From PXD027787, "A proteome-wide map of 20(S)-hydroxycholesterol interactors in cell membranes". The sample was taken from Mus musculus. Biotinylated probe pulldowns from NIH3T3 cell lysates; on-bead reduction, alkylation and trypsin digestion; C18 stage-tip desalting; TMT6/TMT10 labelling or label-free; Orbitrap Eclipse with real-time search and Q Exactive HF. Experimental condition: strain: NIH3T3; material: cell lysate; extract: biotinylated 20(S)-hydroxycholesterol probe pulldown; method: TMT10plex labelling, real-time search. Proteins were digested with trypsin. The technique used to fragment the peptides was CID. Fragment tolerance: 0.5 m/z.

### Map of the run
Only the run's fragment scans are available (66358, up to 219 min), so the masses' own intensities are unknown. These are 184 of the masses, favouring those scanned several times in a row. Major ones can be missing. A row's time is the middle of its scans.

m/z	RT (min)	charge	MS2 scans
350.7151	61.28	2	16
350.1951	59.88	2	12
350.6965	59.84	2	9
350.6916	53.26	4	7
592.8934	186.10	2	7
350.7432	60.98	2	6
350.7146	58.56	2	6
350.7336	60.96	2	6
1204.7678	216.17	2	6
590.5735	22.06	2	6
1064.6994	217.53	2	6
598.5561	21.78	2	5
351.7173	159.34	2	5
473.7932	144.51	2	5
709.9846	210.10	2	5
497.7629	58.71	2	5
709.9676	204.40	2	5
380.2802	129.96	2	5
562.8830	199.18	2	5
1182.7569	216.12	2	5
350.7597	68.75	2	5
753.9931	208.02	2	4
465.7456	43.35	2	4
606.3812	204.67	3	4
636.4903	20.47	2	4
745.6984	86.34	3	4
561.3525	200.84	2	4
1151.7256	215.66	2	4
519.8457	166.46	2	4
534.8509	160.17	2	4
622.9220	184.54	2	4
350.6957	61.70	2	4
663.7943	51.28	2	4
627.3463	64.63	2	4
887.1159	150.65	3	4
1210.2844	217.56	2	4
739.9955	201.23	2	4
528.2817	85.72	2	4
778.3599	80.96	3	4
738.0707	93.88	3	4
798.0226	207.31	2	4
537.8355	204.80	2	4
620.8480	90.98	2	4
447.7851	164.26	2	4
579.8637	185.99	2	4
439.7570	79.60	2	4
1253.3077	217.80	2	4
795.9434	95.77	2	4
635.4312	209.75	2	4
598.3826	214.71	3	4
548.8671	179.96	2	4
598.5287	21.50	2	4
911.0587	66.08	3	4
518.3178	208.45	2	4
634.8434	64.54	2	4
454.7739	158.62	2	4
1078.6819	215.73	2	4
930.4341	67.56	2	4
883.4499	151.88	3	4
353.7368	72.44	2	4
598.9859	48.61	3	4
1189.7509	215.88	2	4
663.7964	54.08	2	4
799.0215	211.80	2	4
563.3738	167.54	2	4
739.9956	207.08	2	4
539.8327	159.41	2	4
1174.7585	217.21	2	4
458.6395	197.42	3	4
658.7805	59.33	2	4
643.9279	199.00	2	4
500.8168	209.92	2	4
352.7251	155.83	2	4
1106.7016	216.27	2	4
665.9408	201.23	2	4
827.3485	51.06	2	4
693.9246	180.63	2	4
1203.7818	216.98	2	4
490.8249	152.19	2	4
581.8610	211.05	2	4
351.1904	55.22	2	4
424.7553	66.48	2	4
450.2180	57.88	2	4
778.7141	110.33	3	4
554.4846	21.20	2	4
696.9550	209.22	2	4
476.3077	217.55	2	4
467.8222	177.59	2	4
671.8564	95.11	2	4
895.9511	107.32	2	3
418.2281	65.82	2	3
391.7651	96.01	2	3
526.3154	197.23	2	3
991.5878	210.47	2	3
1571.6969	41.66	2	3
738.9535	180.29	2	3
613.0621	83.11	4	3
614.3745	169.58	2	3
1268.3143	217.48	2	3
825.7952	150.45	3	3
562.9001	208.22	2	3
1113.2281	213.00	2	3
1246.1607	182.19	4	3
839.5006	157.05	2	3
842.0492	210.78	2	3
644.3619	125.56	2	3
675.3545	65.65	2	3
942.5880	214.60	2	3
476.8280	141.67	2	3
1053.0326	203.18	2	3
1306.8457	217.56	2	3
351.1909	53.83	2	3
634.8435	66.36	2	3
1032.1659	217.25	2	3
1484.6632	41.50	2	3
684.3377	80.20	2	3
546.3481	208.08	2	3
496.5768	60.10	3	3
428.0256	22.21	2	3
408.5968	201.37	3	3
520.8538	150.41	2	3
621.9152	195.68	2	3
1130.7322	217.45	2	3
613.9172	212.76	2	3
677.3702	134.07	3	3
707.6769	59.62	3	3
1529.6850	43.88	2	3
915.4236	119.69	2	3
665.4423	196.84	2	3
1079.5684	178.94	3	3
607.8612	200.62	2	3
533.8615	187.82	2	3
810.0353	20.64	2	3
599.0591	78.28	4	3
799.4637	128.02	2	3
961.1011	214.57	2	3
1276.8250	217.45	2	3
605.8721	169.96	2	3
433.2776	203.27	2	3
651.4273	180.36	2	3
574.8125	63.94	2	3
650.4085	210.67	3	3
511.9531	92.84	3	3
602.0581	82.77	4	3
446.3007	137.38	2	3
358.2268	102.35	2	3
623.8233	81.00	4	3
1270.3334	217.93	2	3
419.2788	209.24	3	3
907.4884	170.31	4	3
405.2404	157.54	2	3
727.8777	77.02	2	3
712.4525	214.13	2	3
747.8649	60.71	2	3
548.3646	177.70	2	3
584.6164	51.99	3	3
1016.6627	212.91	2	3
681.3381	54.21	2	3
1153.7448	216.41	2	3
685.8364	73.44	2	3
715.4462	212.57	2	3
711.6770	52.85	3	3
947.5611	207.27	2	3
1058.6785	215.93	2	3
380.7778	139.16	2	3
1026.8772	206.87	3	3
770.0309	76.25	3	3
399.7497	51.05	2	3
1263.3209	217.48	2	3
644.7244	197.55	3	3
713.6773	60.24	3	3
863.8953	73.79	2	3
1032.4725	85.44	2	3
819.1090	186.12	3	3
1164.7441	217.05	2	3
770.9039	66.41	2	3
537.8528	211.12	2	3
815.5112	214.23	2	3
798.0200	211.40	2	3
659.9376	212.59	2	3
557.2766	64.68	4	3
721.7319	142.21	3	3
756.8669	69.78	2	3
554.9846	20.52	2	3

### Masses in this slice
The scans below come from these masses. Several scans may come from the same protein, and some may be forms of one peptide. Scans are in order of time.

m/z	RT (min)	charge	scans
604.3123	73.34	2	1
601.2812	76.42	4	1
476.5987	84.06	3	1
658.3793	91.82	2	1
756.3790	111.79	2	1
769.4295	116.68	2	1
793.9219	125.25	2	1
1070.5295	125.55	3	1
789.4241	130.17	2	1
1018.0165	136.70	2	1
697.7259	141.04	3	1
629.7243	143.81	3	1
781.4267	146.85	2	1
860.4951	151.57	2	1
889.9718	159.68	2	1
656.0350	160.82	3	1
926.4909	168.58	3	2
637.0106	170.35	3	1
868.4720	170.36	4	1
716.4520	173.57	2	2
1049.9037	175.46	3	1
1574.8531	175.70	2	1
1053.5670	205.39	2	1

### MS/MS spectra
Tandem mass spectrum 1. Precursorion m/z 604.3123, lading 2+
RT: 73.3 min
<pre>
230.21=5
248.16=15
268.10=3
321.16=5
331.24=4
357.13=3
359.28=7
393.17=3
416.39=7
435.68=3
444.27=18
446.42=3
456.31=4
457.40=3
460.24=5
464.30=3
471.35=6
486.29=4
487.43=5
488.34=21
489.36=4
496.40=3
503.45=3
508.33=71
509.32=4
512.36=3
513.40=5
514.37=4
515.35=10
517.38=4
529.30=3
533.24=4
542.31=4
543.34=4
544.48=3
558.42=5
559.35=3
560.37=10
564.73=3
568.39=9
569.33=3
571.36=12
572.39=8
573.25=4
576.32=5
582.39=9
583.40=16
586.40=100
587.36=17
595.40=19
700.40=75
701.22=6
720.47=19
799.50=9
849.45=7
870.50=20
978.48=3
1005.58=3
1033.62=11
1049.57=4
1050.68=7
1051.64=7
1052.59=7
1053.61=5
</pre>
Plausible peptides: {"(+229.16)-EEPDVAYR": "99%"}
Protein: Chondroitin sulfate proteoglycan 4 (Cspg4, Q8VHY0)
Peak identities: 700.40: b4 | 508.33: y4 | 488.34: b2 | 870.50: b6 | 595.40: precursor-H2O(2+) | 720.47: y6 | 1033.62: b7 | 799.50: b5 | 568.39: b3-NH3 | 359.28: b1 | 849.45: y7 | 701.22: b4 isotope | 460.24: a2 | 489.36: b2 isotope | 331.24: a1 | 509.32: y4 isotope | 569.33: b3-NH3 isotope | 1005.58: a7

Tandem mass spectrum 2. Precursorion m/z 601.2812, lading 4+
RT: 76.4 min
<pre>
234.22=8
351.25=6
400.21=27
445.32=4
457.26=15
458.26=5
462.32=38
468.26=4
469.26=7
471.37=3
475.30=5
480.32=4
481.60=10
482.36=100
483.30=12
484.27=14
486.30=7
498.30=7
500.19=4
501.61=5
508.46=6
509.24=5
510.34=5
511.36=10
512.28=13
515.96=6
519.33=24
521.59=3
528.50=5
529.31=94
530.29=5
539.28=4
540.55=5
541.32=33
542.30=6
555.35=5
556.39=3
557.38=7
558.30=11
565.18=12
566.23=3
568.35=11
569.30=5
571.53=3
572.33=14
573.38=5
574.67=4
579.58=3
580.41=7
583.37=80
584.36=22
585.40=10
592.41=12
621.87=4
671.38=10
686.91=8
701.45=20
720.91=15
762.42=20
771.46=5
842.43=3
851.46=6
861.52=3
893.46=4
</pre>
Plausible peptides: {"(+229.16)-YQQEDHPDVVTC(+57.02)PEHYR": "99%"}
Protein: Tripartite motif-containing protein 59 (Trim59, Q922Y2)
Peak identities: 762.42: b11-H2O(2+) | 701.45: y5 | 720.91: b10(2+) | 457.26: y3-H2O | 671.38: b9(2+) | 686.91: y11(2+) | 851.46: b12(2+) | 475.30: y3 | 771.46: b11(2+) | 893.46: b5

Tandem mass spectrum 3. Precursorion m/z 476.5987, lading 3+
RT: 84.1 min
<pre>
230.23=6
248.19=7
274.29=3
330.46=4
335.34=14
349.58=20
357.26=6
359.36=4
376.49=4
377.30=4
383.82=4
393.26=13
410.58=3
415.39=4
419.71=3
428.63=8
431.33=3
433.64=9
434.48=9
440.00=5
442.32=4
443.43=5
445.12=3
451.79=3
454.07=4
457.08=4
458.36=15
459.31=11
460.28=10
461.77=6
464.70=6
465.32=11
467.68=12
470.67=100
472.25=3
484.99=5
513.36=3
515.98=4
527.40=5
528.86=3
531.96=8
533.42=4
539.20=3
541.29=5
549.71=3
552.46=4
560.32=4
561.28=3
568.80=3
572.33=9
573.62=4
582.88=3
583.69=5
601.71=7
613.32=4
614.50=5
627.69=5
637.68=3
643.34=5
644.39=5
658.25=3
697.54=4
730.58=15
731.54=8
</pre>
Plausible peptides: {"(+229.16)-GC(+57.02)LHSAILNGR as its M+1 isotope": "95%"}
Protein: Chondroitin sulfate proteoglycan 4 (Cspg4, Q8VHY0)
Peak identities: 470.67: precursor-H2O(3+) | 349.58: b4(2+) | 730.58: y7 | 572.33: y5 | 428.63: b6(2+) | 731.54: y7 isotope | 643.34: y6 | 560.32: b3

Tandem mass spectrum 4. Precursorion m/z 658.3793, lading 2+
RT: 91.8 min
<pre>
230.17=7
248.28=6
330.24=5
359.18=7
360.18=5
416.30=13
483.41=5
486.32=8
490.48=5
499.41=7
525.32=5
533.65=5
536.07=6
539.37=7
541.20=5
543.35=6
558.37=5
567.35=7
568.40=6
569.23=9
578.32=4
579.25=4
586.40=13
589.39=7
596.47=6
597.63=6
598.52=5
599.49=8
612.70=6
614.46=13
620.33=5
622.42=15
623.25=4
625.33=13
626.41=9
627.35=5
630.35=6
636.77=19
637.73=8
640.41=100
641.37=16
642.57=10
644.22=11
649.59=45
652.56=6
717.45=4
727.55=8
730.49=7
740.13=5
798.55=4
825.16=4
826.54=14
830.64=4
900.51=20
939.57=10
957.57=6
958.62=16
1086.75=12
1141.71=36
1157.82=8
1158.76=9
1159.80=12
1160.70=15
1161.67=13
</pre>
Plausible peptides: {"(+229.16)-QQLQVISDR": "99%"}
Protein: Chondroitin sulfate proteoglycan 4 (Cspg4, Q8VHY0)
Peak identities: 649.59: precursor-H2O(2+) | 1141.71: b8 | 958.62: y8 | 826.54: b5 | 939.57: b6 | 599.49: b3 | 727.55: b4 | 486.32: b2 | 589.39: y5 | 330.24: a1 | 717.45: y6 | 830.64: y7 | 798.55: a5

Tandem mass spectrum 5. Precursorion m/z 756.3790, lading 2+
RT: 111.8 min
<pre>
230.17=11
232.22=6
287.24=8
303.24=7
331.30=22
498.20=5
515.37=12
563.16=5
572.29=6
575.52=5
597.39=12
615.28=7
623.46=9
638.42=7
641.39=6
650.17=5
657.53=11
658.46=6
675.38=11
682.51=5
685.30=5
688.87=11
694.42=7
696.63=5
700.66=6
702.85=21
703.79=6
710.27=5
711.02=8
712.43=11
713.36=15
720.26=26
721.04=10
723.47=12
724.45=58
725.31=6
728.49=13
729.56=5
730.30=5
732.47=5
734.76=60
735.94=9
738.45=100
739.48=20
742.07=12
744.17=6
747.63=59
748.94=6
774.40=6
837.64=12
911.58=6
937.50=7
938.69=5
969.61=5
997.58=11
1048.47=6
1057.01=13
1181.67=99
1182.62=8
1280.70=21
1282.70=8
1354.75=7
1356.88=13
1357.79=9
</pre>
Plausible peptides: {"(+229.16)-TPFYVC(+57.02)PGEGR": "99%"}
Protein: DNA segment, Chr 17, human D6S56E 5 (D17H6S56E-5, A0ABJ3HKP8)
Peak identities: 738.45: b4 | 1181.67: y10 | 747.63: precursor-H2O(2+) | 331.30: b1 | 1280.70: b9 | 739.48: b4 isotope | 515.37: y5 | 837.64: b5 | 675.38: y6 | 997.58: b6 | 1182.62: y10 isotope | 303.24: a1 | 937.50: y8 | 774.40: y7 | 232.22: y2 | 969.61: a6 | 575.52: b3 | 938.69: y8 isotope

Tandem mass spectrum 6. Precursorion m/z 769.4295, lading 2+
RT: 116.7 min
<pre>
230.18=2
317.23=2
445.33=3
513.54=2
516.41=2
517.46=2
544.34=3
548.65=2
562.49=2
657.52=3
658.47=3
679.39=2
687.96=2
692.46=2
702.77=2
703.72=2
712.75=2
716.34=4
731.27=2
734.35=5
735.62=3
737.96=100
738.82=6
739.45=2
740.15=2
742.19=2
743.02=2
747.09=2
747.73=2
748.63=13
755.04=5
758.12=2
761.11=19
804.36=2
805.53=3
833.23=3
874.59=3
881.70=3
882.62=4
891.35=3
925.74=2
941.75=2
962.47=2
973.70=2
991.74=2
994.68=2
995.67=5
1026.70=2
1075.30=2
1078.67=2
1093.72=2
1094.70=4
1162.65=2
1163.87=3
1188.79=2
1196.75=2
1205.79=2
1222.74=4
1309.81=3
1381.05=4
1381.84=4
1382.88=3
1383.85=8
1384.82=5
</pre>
Plausible peptides: {"(+229.16)-SQVLFSVSQSAR": "99%"}
Protein: Chondroitin sulfate proteoglycan 4 (Cspg4, Q8VHY0)
Peak identities: 734.35: y7 | 716.34: y7-H2O | 657.52: b4 | 445.33: b2 | 891.35: b6 | 874.59: b6-NH3 | 544.34: b3 | 804.36: b5 | 994.68: y9 | 973.70: b7-NH3 | 317.23: b1 | 516.41: a3

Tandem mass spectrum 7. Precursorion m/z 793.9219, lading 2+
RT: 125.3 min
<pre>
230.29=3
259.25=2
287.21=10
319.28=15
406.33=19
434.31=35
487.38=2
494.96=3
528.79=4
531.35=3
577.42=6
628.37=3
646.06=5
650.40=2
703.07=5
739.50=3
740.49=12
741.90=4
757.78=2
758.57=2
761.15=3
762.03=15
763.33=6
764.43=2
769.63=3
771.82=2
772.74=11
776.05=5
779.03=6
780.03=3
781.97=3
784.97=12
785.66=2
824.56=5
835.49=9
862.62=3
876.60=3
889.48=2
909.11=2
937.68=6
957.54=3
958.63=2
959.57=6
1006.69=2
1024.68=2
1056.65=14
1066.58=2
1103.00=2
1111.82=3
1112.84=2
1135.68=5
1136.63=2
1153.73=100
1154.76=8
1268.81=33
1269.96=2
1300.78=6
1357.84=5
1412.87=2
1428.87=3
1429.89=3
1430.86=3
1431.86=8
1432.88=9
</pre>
Plausible peptides: {"(+229.16)-GFPPPVLSEDGSR": "99%"}
Protein: Myoferlin (Myof, Q69ZN7)
Peak identities: 1153.73: y11 | 434.31: y4 or b2 | 1268.81: b10 | 406.33: a2 | 319.28: y3 | 1056.65: y10 | 784.97: precursor-H2O(2+) | 287.21: b1 | 1154.76: y11 isotope | 959.57: y9 | 937.68: b7 | 1300.78: y12 | 577.42: y11(2+) | 824.56: b6 | 528.79: y10(2+) | 531.35: b3 | 628.37: b4 | 862.62: y8 | 259.25: a1 | 650.40: y6 | 1412.87: b12 | 1269.96: b10 isotope | 1024.68: b8 | 1006.69: b8-H2O

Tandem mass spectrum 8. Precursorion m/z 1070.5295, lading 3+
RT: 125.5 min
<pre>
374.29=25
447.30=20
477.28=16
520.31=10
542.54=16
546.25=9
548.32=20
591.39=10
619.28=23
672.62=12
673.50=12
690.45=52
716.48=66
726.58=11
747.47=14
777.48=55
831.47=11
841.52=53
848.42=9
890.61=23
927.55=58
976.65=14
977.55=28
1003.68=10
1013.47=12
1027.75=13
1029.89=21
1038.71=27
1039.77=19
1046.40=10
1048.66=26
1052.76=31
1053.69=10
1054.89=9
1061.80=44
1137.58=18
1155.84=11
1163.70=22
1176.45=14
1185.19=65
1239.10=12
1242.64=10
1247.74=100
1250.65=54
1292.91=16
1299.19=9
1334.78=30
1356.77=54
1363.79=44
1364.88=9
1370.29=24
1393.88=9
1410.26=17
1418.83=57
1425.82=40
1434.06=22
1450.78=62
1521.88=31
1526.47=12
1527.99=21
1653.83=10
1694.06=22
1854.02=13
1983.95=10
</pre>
Plausible peptides: {"(+229.16)-LQAALDNEAGGRPAMEPGNGSLDLGGDAAGR": "90%"}
Protein: Heterogeneous nuclear ribonucleoprotein U (Hnrnpu, Q8VEK3)
Peak identities: 1247.74: b23(2+) | 716.48: y8 | 1185.19: y25(2+) | 927.55: b16(2+) | 1418.83: b27(2+) | 1356.77: y15 | 841.52: b6 | 1061.80: b19(2+) | 1425.82: b12 | 1052.76: b19-H2O(2+) | 1334.78: y28(2+) | 374.29: y4 | 1370.29: y29(2+) | 1434.06: y30(2+) | 1137.58: b9-H2O | 542.54: b3 | 1854.02: b16 | 1013.47: y11-H2O | 831.47: y9 | 726.58: b5 | 1242.64: y26(2+) or y14-NH3 | 1299.19: y27(2+) | 546.25: y6

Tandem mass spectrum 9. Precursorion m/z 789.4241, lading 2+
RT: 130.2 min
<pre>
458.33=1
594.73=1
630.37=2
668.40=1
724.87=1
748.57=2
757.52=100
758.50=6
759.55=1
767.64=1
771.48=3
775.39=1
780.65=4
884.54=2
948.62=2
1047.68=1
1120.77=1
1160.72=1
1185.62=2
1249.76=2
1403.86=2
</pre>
Plausible peptides: {"(+229.16)-VEM(+15.99)TLEVLNER": "90%"}
Protein: Myoferlin (Myof, Q69ZN7)
Peak identities: 780.65: precursor-H2O(2+) | 630.37: y5 | 948.62: b6 | 1403.86: b10 | 1047.68: b7 | 1160.72: b8

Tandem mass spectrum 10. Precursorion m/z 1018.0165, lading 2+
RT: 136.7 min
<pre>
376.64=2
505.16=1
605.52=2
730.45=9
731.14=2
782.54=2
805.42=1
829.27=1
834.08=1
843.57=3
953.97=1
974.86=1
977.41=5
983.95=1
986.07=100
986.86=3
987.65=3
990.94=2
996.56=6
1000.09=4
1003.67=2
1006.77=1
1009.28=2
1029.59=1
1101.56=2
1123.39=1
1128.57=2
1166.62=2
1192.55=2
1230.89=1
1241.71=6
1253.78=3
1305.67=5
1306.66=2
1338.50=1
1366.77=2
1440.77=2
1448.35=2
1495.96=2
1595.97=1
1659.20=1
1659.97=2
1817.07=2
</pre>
Plausible peptides: {"(+229.16)-M(+15.99)YELSC(+57.02)YLPQEK(+229.16)": "99%"}
Protein: Myoferlin (Myof, Q69ZN7)
Peak identities: 730.45: y4 | 1305.67: b8 | 1253.78: y8 | 843.57: y5 | 1366.77: y9 | 1166.62: y7 | 1192.55: b7 | 1306.66: b8 isotope

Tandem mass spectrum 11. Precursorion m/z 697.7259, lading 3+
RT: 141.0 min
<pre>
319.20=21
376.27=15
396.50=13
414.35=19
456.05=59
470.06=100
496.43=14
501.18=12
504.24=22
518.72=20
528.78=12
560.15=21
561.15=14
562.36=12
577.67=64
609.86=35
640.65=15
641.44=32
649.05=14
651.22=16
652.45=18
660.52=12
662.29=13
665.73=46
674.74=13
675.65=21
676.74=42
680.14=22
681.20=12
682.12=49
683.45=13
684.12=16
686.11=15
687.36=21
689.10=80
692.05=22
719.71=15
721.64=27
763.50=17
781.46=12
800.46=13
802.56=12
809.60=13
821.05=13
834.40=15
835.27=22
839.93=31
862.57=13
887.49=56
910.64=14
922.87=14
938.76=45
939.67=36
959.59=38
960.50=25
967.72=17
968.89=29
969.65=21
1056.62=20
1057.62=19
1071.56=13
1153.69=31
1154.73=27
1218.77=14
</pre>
Relative to scan 7, the neutral mass is about 504.33 Da heavier. Shared peaks include scan 7's y3, y8, y9, y10, y10(2+), y11 and y11(2+).
Plausible peptides: {"(+229.16)-FK(+229.16)GFPPPVLSEDGSR": "99%"}
Protein: Myoferlin (Myof, Q69ZN7)
Peak identities: 470.06: b4(2+) | 577.67: y11(2+) | 887.49: b12(2+) | 938.76: b4 | 959.59: y9 | 1153.69: y11 | 721.64: b9(2+) | 1154.73: y11 isotope | 960.50: y9 isotope | 692.05: precursor-H2O(3+) | 319.20: y3 | 1056.62: y10 | 518.72: b5(2+) | 763.50: y7 | 651.22: y12(2+) | 862.57: y8 | 396.50: b3(2+) | 528.78: y10(2+)

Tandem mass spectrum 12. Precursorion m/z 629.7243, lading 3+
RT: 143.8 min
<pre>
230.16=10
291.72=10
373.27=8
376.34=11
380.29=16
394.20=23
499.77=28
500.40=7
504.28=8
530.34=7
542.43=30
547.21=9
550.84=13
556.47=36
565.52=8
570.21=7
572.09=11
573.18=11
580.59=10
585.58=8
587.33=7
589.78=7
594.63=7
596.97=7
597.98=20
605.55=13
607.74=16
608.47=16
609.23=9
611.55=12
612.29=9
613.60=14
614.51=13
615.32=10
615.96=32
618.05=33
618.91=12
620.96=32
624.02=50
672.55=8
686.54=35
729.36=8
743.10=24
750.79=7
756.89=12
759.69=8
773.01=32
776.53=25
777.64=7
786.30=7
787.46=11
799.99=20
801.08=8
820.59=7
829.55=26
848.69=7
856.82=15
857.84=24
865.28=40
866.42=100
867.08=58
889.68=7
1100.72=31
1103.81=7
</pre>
Plausible peptides: {"(+229.16)-LSK(+229.16)PNIFILNNR": "99%"}
Protein: Mitofusin-1 (Mfn1, Q811U4)
Peak identities: 624.02: precursor-H2O(3+) | 556.47: b6(2+) | 686.54: b8(2+) | 773.01: y11(2+) | 620.96: b7-H2O(2+) | 1100.72: y9 | 499.77: b5(2+) | 776.53: y6 | 743.10: b9(2+) | 394.20: b3(2+) | 799.99: b10(2+) | 550.84: y9(2+) | 787.46: b3 | 612.29: y5-NH3 | 729.36: y10(2+) | 759.69: a3 | 777.64: y6 isotope | 889.68: y7

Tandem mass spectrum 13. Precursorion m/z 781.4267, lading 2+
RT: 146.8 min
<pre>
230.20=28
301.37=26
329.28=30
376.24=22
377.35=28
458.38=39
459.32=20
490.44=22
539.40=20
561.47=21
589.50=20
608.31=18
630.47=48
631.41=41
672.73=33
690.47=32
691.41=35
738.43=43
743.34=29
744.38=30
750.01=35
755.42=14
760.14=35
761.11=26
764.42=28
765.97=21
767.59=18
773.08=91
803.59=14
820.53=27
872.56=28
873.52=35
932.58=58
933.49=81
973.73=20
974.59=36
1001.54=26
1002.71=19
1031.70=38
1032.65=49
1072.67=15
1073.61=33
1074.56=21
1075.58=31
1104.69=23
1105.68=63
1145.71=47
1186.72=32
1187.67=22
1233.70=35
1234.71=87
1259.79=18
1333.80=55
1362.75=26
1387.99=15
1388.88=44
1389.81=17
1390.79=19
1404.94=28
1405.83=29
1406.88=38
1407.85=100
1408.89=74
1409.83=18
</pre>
Relative to scan 9, the neutral mass is about 15.99 Da lighter. Shared peaks include scan 9's y5. Moved by the same mass: that scan's b6 to 932.58, b7 to 1031.70.
Plausible peptides: {"(+229.16)-VEMTLEVLNER": "99%"}
Protein: Myoferlin (Myof, Q69ZN7)
Peak identities: 932.58: b6 | 630.47: y5 | 458.38: b2 | 1031.70: b7 | 1233.70: y10 | 690.47: b4 | 329.28: b1 | 872.56: y7 | 301.37: a1 | 1104.69: y9 | 561.47: a3 | 973.73: y8 | 589.50: b3 | 803.59: b5

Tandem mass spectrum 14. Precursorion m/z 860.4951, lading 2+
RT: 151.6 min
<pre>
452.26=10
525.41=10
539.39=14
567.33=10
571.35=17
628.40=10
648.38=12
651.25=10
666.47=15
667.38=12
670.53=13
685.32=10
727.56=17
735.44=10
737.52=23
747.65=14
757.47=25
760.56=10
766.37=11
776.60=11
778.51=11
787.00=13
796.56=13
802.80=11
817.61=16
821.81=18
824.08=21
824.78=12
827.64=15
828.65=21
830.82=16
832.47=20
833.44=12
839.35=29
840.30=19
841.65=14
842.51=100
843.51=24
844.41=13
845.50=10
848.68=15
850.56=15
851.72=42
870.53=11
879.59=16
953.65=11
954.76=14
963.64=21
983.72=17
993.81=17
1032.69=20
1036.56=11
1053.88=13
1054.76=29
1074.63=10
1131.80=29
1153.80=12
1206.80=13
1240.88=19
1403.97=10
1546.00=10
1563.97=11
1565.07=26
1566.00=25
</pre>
Plausible peptides: {"(+229.16)-SYSVALLSVPEAVR": "99%"}
Protein: Chondroitin sulfate proteoglycan 4 (Cspg4, Q8VHY0)
Peak identities: 851.72: precursor-H2O(2+) | 1054.76: y10 | 1131.80: b9-H2O | 757.47: y7 | 737.52: b5 | 963.64: b7 | 1032.69: b8-H2O | 1240.88: y12 | 983.72: y9 | 571.35: y5 | 666.47: b4 | 850.56: b6 | 539.39: a3 | 670.53: y6 | 648.38: b4-H2O | 1153.80: y11 | 870.53: y8 | 567.33: b3 | 1546.00: b13 | 1403.97: y13

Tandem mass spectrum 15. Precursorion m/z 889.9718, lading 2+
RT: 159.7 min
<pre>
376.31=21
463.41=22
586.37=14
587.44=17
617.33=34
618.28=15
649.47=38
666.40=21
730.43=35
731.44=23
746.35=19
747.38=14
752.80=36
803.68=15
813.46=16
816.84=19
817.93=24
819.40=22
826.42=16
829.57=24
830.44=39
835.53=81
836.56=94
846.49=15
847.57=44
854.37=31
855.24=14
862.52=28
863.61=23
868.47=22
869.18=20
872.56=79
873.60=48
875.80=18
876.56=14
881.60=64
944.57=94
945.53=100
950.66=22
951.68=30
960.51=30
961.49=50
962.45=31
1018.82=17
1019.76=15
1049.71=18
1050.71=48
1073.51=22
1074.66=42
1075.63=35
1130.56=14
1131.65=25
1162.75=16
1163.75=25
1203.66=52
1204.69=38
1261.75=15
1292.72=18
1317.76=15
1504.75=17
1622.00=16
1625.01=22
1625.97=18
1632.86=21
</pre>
Plausible peptides: {"(+229.16)-EEEIVDWWSK(+229.16)": "99%"}
Protein: Myoferlin (Myof, Q69ZN7)
Peak identities: 944.57: b6 | 835.53: y4 | 649.47: y3 | 730.43: b4 | 617.33: b3 | 829.57: b5 | 950.66: y5 | 463.41: y2 | 376.31: y1 | 1049.71: y6 | 1162.75: y7 | 618.28: b3 isotope | 1130.56: b7

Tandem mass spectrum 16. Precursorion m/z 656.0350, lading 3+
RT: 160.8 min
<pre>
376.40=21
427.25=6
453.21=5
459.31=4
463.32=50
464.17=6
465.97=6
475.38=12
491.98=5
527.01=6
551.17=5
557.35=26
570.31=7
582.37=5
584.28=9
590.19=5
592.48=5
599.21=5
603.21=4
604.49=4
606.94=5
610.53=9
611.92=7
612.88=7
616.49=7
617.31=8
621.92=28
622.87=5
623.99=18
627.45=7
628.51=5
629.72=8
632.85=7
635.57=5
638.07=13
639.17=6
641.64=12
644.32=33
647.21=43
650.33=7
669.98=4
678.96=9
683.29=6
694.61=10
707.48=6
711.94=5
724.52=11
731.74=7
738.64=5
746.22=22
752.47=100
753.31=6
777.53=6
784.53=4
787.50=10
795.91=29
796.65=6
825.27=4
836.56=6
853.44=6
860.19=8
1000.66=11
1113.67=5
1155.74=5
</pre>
Plausible peptides: {"(+229.16)-AIQLESELENFSK(+229.16)": "99%"}
Protein: a variant or close relative of Mitofusin-1 (Mfn1, Q811U4)
Peak identities: 752.47: b11(2+) | 463.32: y2 | 795.91: b12(2+) | 621.92: b9(2+) | 557.35: b8(2+) | 376.40: y1 | 1000.66: b7 | 724.52: y4 | 678.96: b10(2+) | 610.53: y3 | 836.56: y5-NH3 | 464.17: y2 isotope | 707.48: y4-NH3 | 1113.67: b8 | 784.53: b5

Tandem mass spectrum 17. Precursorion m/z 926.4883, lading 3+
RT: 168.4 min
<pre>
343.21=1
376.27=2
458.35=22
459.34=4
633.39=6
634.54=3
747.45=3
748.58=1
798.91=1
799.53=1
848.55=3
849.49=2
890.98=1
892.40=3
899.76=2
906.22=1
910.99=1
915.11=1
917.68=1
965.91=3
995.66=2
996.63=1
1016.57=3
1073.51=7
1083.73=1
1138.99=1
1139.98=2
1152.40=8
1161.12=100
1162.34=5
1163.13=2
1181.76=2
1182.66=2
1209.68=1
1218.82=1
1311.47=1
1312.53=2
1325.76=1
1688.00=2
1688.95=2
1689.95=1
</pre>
Plausible peptides: {"(+229.16)-LDPPNRPETSFLWFTNPC(+57.02)K(+229.16)": "90%"}
Protein: Myoferlin (Myof, Q69ZN7)
Peak identities: 458.35: b2 | 1152.40: y17-NH3(2+) | 1073.51: b16(2+) | 633.39: y3 | 459.34: b2 isotope | 634.54: y3 isotope | 892.40: b13(2+) | 965.91: b14(2+) | 747.45: y4 | 848.55: y5 | 748.58: y4 isotope

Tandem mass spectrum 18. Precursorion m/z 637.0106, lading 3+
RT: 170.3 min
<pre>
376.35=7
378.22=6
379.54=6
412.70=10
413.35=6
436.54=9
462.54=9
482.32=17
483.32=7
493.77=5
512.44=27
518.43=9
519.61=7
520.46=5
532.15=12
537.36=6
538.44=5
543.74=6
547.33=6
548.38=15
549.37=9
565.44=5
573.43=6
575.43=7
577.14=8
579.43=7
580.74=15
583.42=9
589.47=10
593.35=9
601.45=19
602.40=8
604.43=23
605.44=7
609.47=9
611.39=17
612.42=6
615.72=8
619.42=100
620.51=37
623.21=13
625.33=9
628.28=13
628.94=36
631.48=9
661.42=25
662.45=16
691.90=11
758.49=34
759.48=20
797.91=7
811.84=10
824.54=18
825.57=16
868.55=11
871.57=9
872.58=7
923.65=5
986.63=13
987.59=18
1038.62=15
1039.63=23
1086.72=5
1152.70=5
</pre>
Plausible peptides: {"(+229.16)-GNFIYVDIFEGHLR": "99%"}
Protein: Chondroitin sulfate proteoglycan 4 (Cspg4, Q8VHY0)
Peak identities: 758.49: y6 | 661.42: b4 | 759.48: y6 isotope | 824.54: b5 | 482.32: y4 | 611.39: y5 | 1038.62: b7 | 548.38: b3 | 986.63: y8 | 811.84: b12(2+) or y13(2+) | 436.54: y7(2+) | 593.35: y5-H2O | 871.57: y7 | 483.32: y4 isotope | 612.42: y5 isotope | 923.65: b6 | 493.77: y8(2+)

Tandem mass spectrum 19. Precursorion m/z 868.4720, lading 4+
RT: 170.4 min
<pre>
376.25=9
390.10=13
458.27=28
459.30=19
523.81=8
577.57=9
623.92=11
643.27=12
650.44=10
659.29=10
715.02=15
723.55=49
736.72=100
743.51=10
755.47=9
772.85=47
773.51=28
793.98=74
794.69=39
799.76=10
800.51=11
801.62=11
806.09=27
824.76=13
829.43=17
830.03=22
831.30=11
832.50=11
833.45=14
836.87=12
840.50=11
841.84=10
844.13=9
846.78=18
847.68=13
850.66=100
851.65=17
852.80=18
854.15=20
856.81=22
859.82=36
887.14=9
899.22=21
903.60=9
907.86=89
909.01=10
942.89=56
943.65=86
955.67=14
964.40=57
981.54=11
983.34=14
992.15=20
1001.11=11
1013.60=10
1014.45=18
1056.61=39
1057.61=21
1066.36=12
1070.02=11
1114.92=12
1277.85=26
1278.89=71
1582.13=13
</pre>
Plausible peptides: {"(+229.16)-EYQEYNPYEVLNLDPGATVAEIK(+229.16)K(+229.16)": "99%"}
Protein: Translocation protein SEC63 homolog (Sec63, Q8VHE0)
Peak identities: 850.66: y12(2+) | 736.72: y10(2+) | 907.86: y13(2+) | 793.98: y11(2+) | 964.40: y14(2+) | 723.55: b9(2+) | 1056.61: b6 | 806.09: y18(3+) | 1057.61: b6 isotope | 846.78: y3 | 847.68: y3 isotope | 650.44: b3 | 1013.60: y15(2+) | 841.84: y12-H2O(2+) | 376.25: y1 | 844.13: y19(3+)

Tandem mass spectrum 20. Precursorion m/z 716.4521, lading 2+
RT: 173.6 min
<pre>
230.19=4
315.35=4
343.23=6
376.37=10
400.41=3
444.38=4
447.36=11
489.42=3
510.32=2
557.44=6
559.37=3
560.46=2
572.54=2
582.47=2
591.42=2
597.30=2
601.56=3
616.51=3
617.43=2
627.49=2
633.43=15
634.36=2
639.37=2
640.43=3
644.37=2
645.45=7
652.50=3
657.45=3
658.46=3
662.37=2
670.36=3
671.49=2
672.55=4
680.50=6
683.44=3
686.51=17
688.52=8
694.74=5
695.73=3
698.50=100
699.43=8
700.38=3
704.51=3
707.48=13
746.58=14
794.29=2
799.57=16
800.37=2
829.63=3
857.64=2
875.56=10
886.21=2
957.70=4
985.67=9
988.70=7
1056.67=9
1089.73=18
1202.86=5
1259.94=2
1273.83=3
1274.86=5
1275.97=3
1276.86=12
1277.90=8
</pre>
Plausible peptides: {"(+229.16)-LTLELWAK(+229.16)": "99%"}
Protein: Chondroitin sulfate proteoglycan 4 (Cspg4, Q8VHY0)
Peak identities: 1089.73: y7 | 686.51: b4 | 799.57: b5 | 633.43: y3 | 746.58: y4 | 707.48: precursor-H2O(2+) | 447.36: y2 | 376.37: y1 | 875.56: y5 | 985.67: b6 | 1056.67: b7 | 988.70: y6 | 557.44: b3 | 343.23: b1 | 957.70: a6 | 444.38: b2 | 315.35: a1 | 616.51: y3-NH3 | 658.46: a4 | 857.64: y5-H2O | 634.36: y3 isotope

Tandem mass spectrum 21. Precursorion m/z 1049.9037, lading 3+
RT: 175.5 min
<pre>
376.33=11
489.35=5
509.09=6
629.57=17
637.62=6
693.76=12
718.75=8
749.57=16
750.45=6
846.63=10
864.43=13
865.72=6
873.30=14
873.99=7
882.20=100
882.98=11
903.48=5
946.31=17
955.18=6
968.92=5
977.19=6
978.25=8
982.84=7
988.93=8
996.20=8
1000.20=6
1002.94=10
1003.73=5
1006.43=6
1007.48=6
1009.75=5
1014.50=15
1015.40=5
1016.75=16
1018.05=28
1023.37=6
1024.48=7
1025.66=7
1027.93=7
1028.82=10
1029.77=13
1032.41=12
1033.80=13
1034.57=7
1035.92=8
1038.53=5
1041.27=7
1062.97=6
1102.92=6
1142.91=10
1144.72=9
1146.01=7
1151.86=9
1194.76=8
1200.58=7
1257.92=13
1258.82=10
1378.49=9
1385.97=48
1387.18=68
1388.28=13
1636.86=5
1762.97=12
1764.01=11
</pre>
Plausible peptides: {"(+229.16)-IYIVQGLQLQPQDNNGLC(+57.02)DPYIK(+229.16)": "99%"}
Protein: Myoferlin (Myof, Q69ZN7)
Peak identities: 882.20: y13(2+) | 1387.18: b22(2+) | 1385.97: b10 | 946.31: y14(2+) | 629.57: b9(2+) | 749.57: y4 | 1016.75: b7 | 1257.92: b9 | 1762.97: y13 | 693.76: b10(2+) | 376.33: y1 | 1764.01: y13 isotope | 846.63: b5 | 1258.82: b9 isotope | 1002.94: y15(2+) | 1142.91: b18(2+) or y18-H2O(2+) | 1151.86: y18(2+) | 1144.72: b8 | 1194.76: y8 | 1024.48: y6 | 1062.97: b17(2+) | 750.45: y4 isotope

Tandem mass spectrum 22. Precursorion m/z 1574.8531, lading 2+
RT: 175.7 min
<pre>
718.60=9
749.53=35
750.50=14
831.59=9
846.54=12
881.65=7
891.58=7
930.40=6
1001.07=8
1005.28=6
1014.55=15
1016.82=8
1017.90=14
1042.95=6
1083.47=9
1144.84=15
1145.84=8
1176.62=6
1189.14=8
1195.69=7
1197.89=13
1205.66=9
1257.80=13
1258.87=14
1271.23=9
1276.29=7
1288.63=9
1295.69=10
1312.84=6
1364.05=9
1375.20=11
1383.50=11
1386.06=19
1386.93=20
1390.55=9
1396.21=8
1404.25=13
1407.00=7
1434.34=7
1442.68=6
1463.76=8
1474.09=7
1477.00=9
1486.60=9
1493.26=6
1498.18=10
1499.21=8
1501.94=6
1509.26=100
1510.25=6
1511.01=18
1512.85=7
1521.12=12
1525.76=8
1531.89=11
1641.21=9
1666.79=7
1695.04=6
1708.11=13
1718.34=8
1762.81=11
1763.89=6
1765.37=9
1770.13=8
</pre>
Plausible peptides: {"(+229.16)-IYIVQGLQLQPQDNNGLC(+57.02)DPYIK(+229.16) as its M+1 isotope": "75%"}
Protein: Myoferlin (Myof, Q69ZN7), if the peptide is right
Peak identities: 749.53: y4 | 1386.93: b10 isotope | 1386.06: b10 | 1144.84: b8 | 750.50: y4 isotope | 1257.80: b9 | 1708.11: b13-H2O | 846.54: b5 | 1762.81: y13 | 718.60: b4 | 1145.84: b8 isotope | 1016.82: b7 | 1763.89: y13 isotope | 1312.84: y21-H2O(2+) | 1176.62: y8-H2O

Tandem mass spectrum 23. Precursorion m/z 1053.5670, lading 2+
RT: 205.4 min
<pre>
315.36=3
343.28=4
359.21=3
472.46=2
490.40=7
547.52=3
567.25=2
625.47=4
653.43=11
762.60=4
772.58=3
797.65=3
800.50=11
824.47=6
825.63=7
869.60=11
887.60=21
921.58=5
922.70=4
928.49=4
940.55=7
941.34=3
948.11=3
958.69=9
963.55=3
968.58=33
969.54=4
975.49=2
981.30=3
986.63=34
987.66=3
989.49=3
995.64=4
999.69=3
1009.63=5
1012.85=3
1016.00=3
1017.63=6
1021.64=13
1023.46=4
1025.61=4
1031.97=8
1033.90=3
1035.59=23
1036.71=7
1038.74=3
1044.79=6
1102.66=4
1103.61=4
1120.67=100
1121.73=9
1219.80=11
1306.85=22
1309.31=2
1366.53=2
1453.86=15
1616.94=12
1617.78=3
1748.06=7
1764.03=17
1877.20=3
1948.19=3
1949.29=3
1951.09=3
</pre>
Plausible peptides: {"(+229.16)-IFYFSVPPFAYADIAR": "99%"}
Protein: GDH/6PGL endoplasmic bifunctional protein (H6pd, Q8CFX1)
Peak identities: 1120.67: y10 | 986.63: b6 | 968.58: b6-H2O | 1306.85: y12 | 887.60: b5 | 1764.03: y15 | 1453.86: y13 | 1616.94: y14 | 653.43: b3 | 869.60: b5-H2O | 1219.80: y11 | 800.50: b4 | 1121.73: y10 isotope | 958.69: a6 | 490.40: b2 | 1748.06: b13 | 1044.79: precursor-H2O(2+) | 1103.61: y10-NH3 | 343.28: b1 | 969.54: b6-H2O isotope | 1102.66: y10-H2O | 625.47: a3 | 315.36: a1 | 772.58: a4 | 987.66: b6 isotope | 359.21: y3 | 1617.78: y14 isotope | 472.46: b2-H2O

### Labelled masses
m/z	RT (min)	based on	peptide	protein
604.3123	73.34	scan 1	(+229.16)-EEPDVAYR	Cspg4
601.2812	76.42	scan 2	(+229.16)-YQQEDHPDVVTC(+57.02)PEHYR	Trim59
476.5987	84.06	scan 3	(+229.16)-GC(+57.02)LHSAILNGR as its M+1 isotope	Cspg4
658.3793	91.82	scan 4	(+229.16)-QQLQVISDR	Cspg4
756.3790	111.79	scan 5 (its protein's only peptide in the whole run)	(+229.16)-TPFYVC(+57.02)PGEGR	D17H6S56E-5 (rests on one peptide)
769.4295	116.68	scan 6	(+229.16)-SQVLFSVSQSAR	Cspg4
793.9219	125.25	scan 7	(+229.16)-GFPPPVLSEDGSR	Myof
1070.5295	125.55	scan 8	(+229.16)-LQAALDNEAGGRPAMEPGNGSLDLGGDAAGR	Hnrnpu
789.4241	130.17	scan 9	(+229.16)-VEM(+15.99)TLEVLNER	Myof
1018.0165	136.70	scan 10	(+229.16)-M(+15.99)YELSC(+57.02)YLPQEK(+229.16)	Myof
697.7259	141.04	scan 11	(+229.16)-FK(+229.16)GFPPPVLSEDGSR	Myof
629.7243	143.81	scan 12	(+229.16)-LSK(+229.16)PNIFILNNR	Mfn1
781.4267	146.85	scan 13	(+229.16)-VEMTLEVLNER	Myof
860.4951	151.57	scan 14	(+229.16)-SYSVALLSVPEAVR	Cspg4
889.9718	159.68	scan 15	(+229.16)-EEEIVDWWSK(+229.16)	Myof
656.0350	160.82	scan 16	(+229.16)-AIQLESELENFSK(+229.16)	a variant or close relative of Mfn1
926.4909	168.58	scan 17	(+229.16)-LDPPNRPETSFLWFTNPC(+57.02)K(+229.16)	Myof
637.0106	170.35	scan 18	(+229.16)-GNFIYVDIFEGHLR	Cspg4
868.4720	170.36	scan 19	(+229.16)-EYQEYNPYEVLNLDPGATVAEIK(+229.16)K(+229.16)	Sec63
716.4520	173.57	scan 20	(+229.16)-LTLELWAK(+229.16)	Cspg4
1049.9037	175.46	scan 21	(+229.16)-IYIVQGLQLQPQDNNGLC(+57.02)DPYIK(+229.16)	Myof
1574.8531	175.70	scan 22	(+229.16)-IYIVQGLQLQPQDNNGLC(+57.02)DPYIK(+229.16) as its M+1 isotope (uncertain)	Myof, if the peptide is right
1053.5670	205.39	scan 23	(+229.16)-IFYFSVPPFAYADIAR	H6pd

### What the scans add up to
- Scans 1, 3, 4, 6, 14, 18 and 20: 7 peptides of Chondroitin sulfate proteoglycan 4 (Cspg4, Q8VHY0). These scans cover residues 169-179, 249-262, 467-478, 1969-1985, 2147-2154 and 2175-2188 of its 2327 residues.
- Scans 7, 9, 10, 11, 13, 15, 17 and 21: 7 peptides of Myoferlin (Myof, Q69ZN7). These scans cover residues 1434-1443, 1544-1566, 1592-1603, 1670-1684, 1953-1963 and 1983-2001 of its 2048 residues. Scan 22 may belong here too.
- Scans 12 and 16: 2 peptides of Mitofusin-1 (Mfn1, Q811U4) or of its close relatives.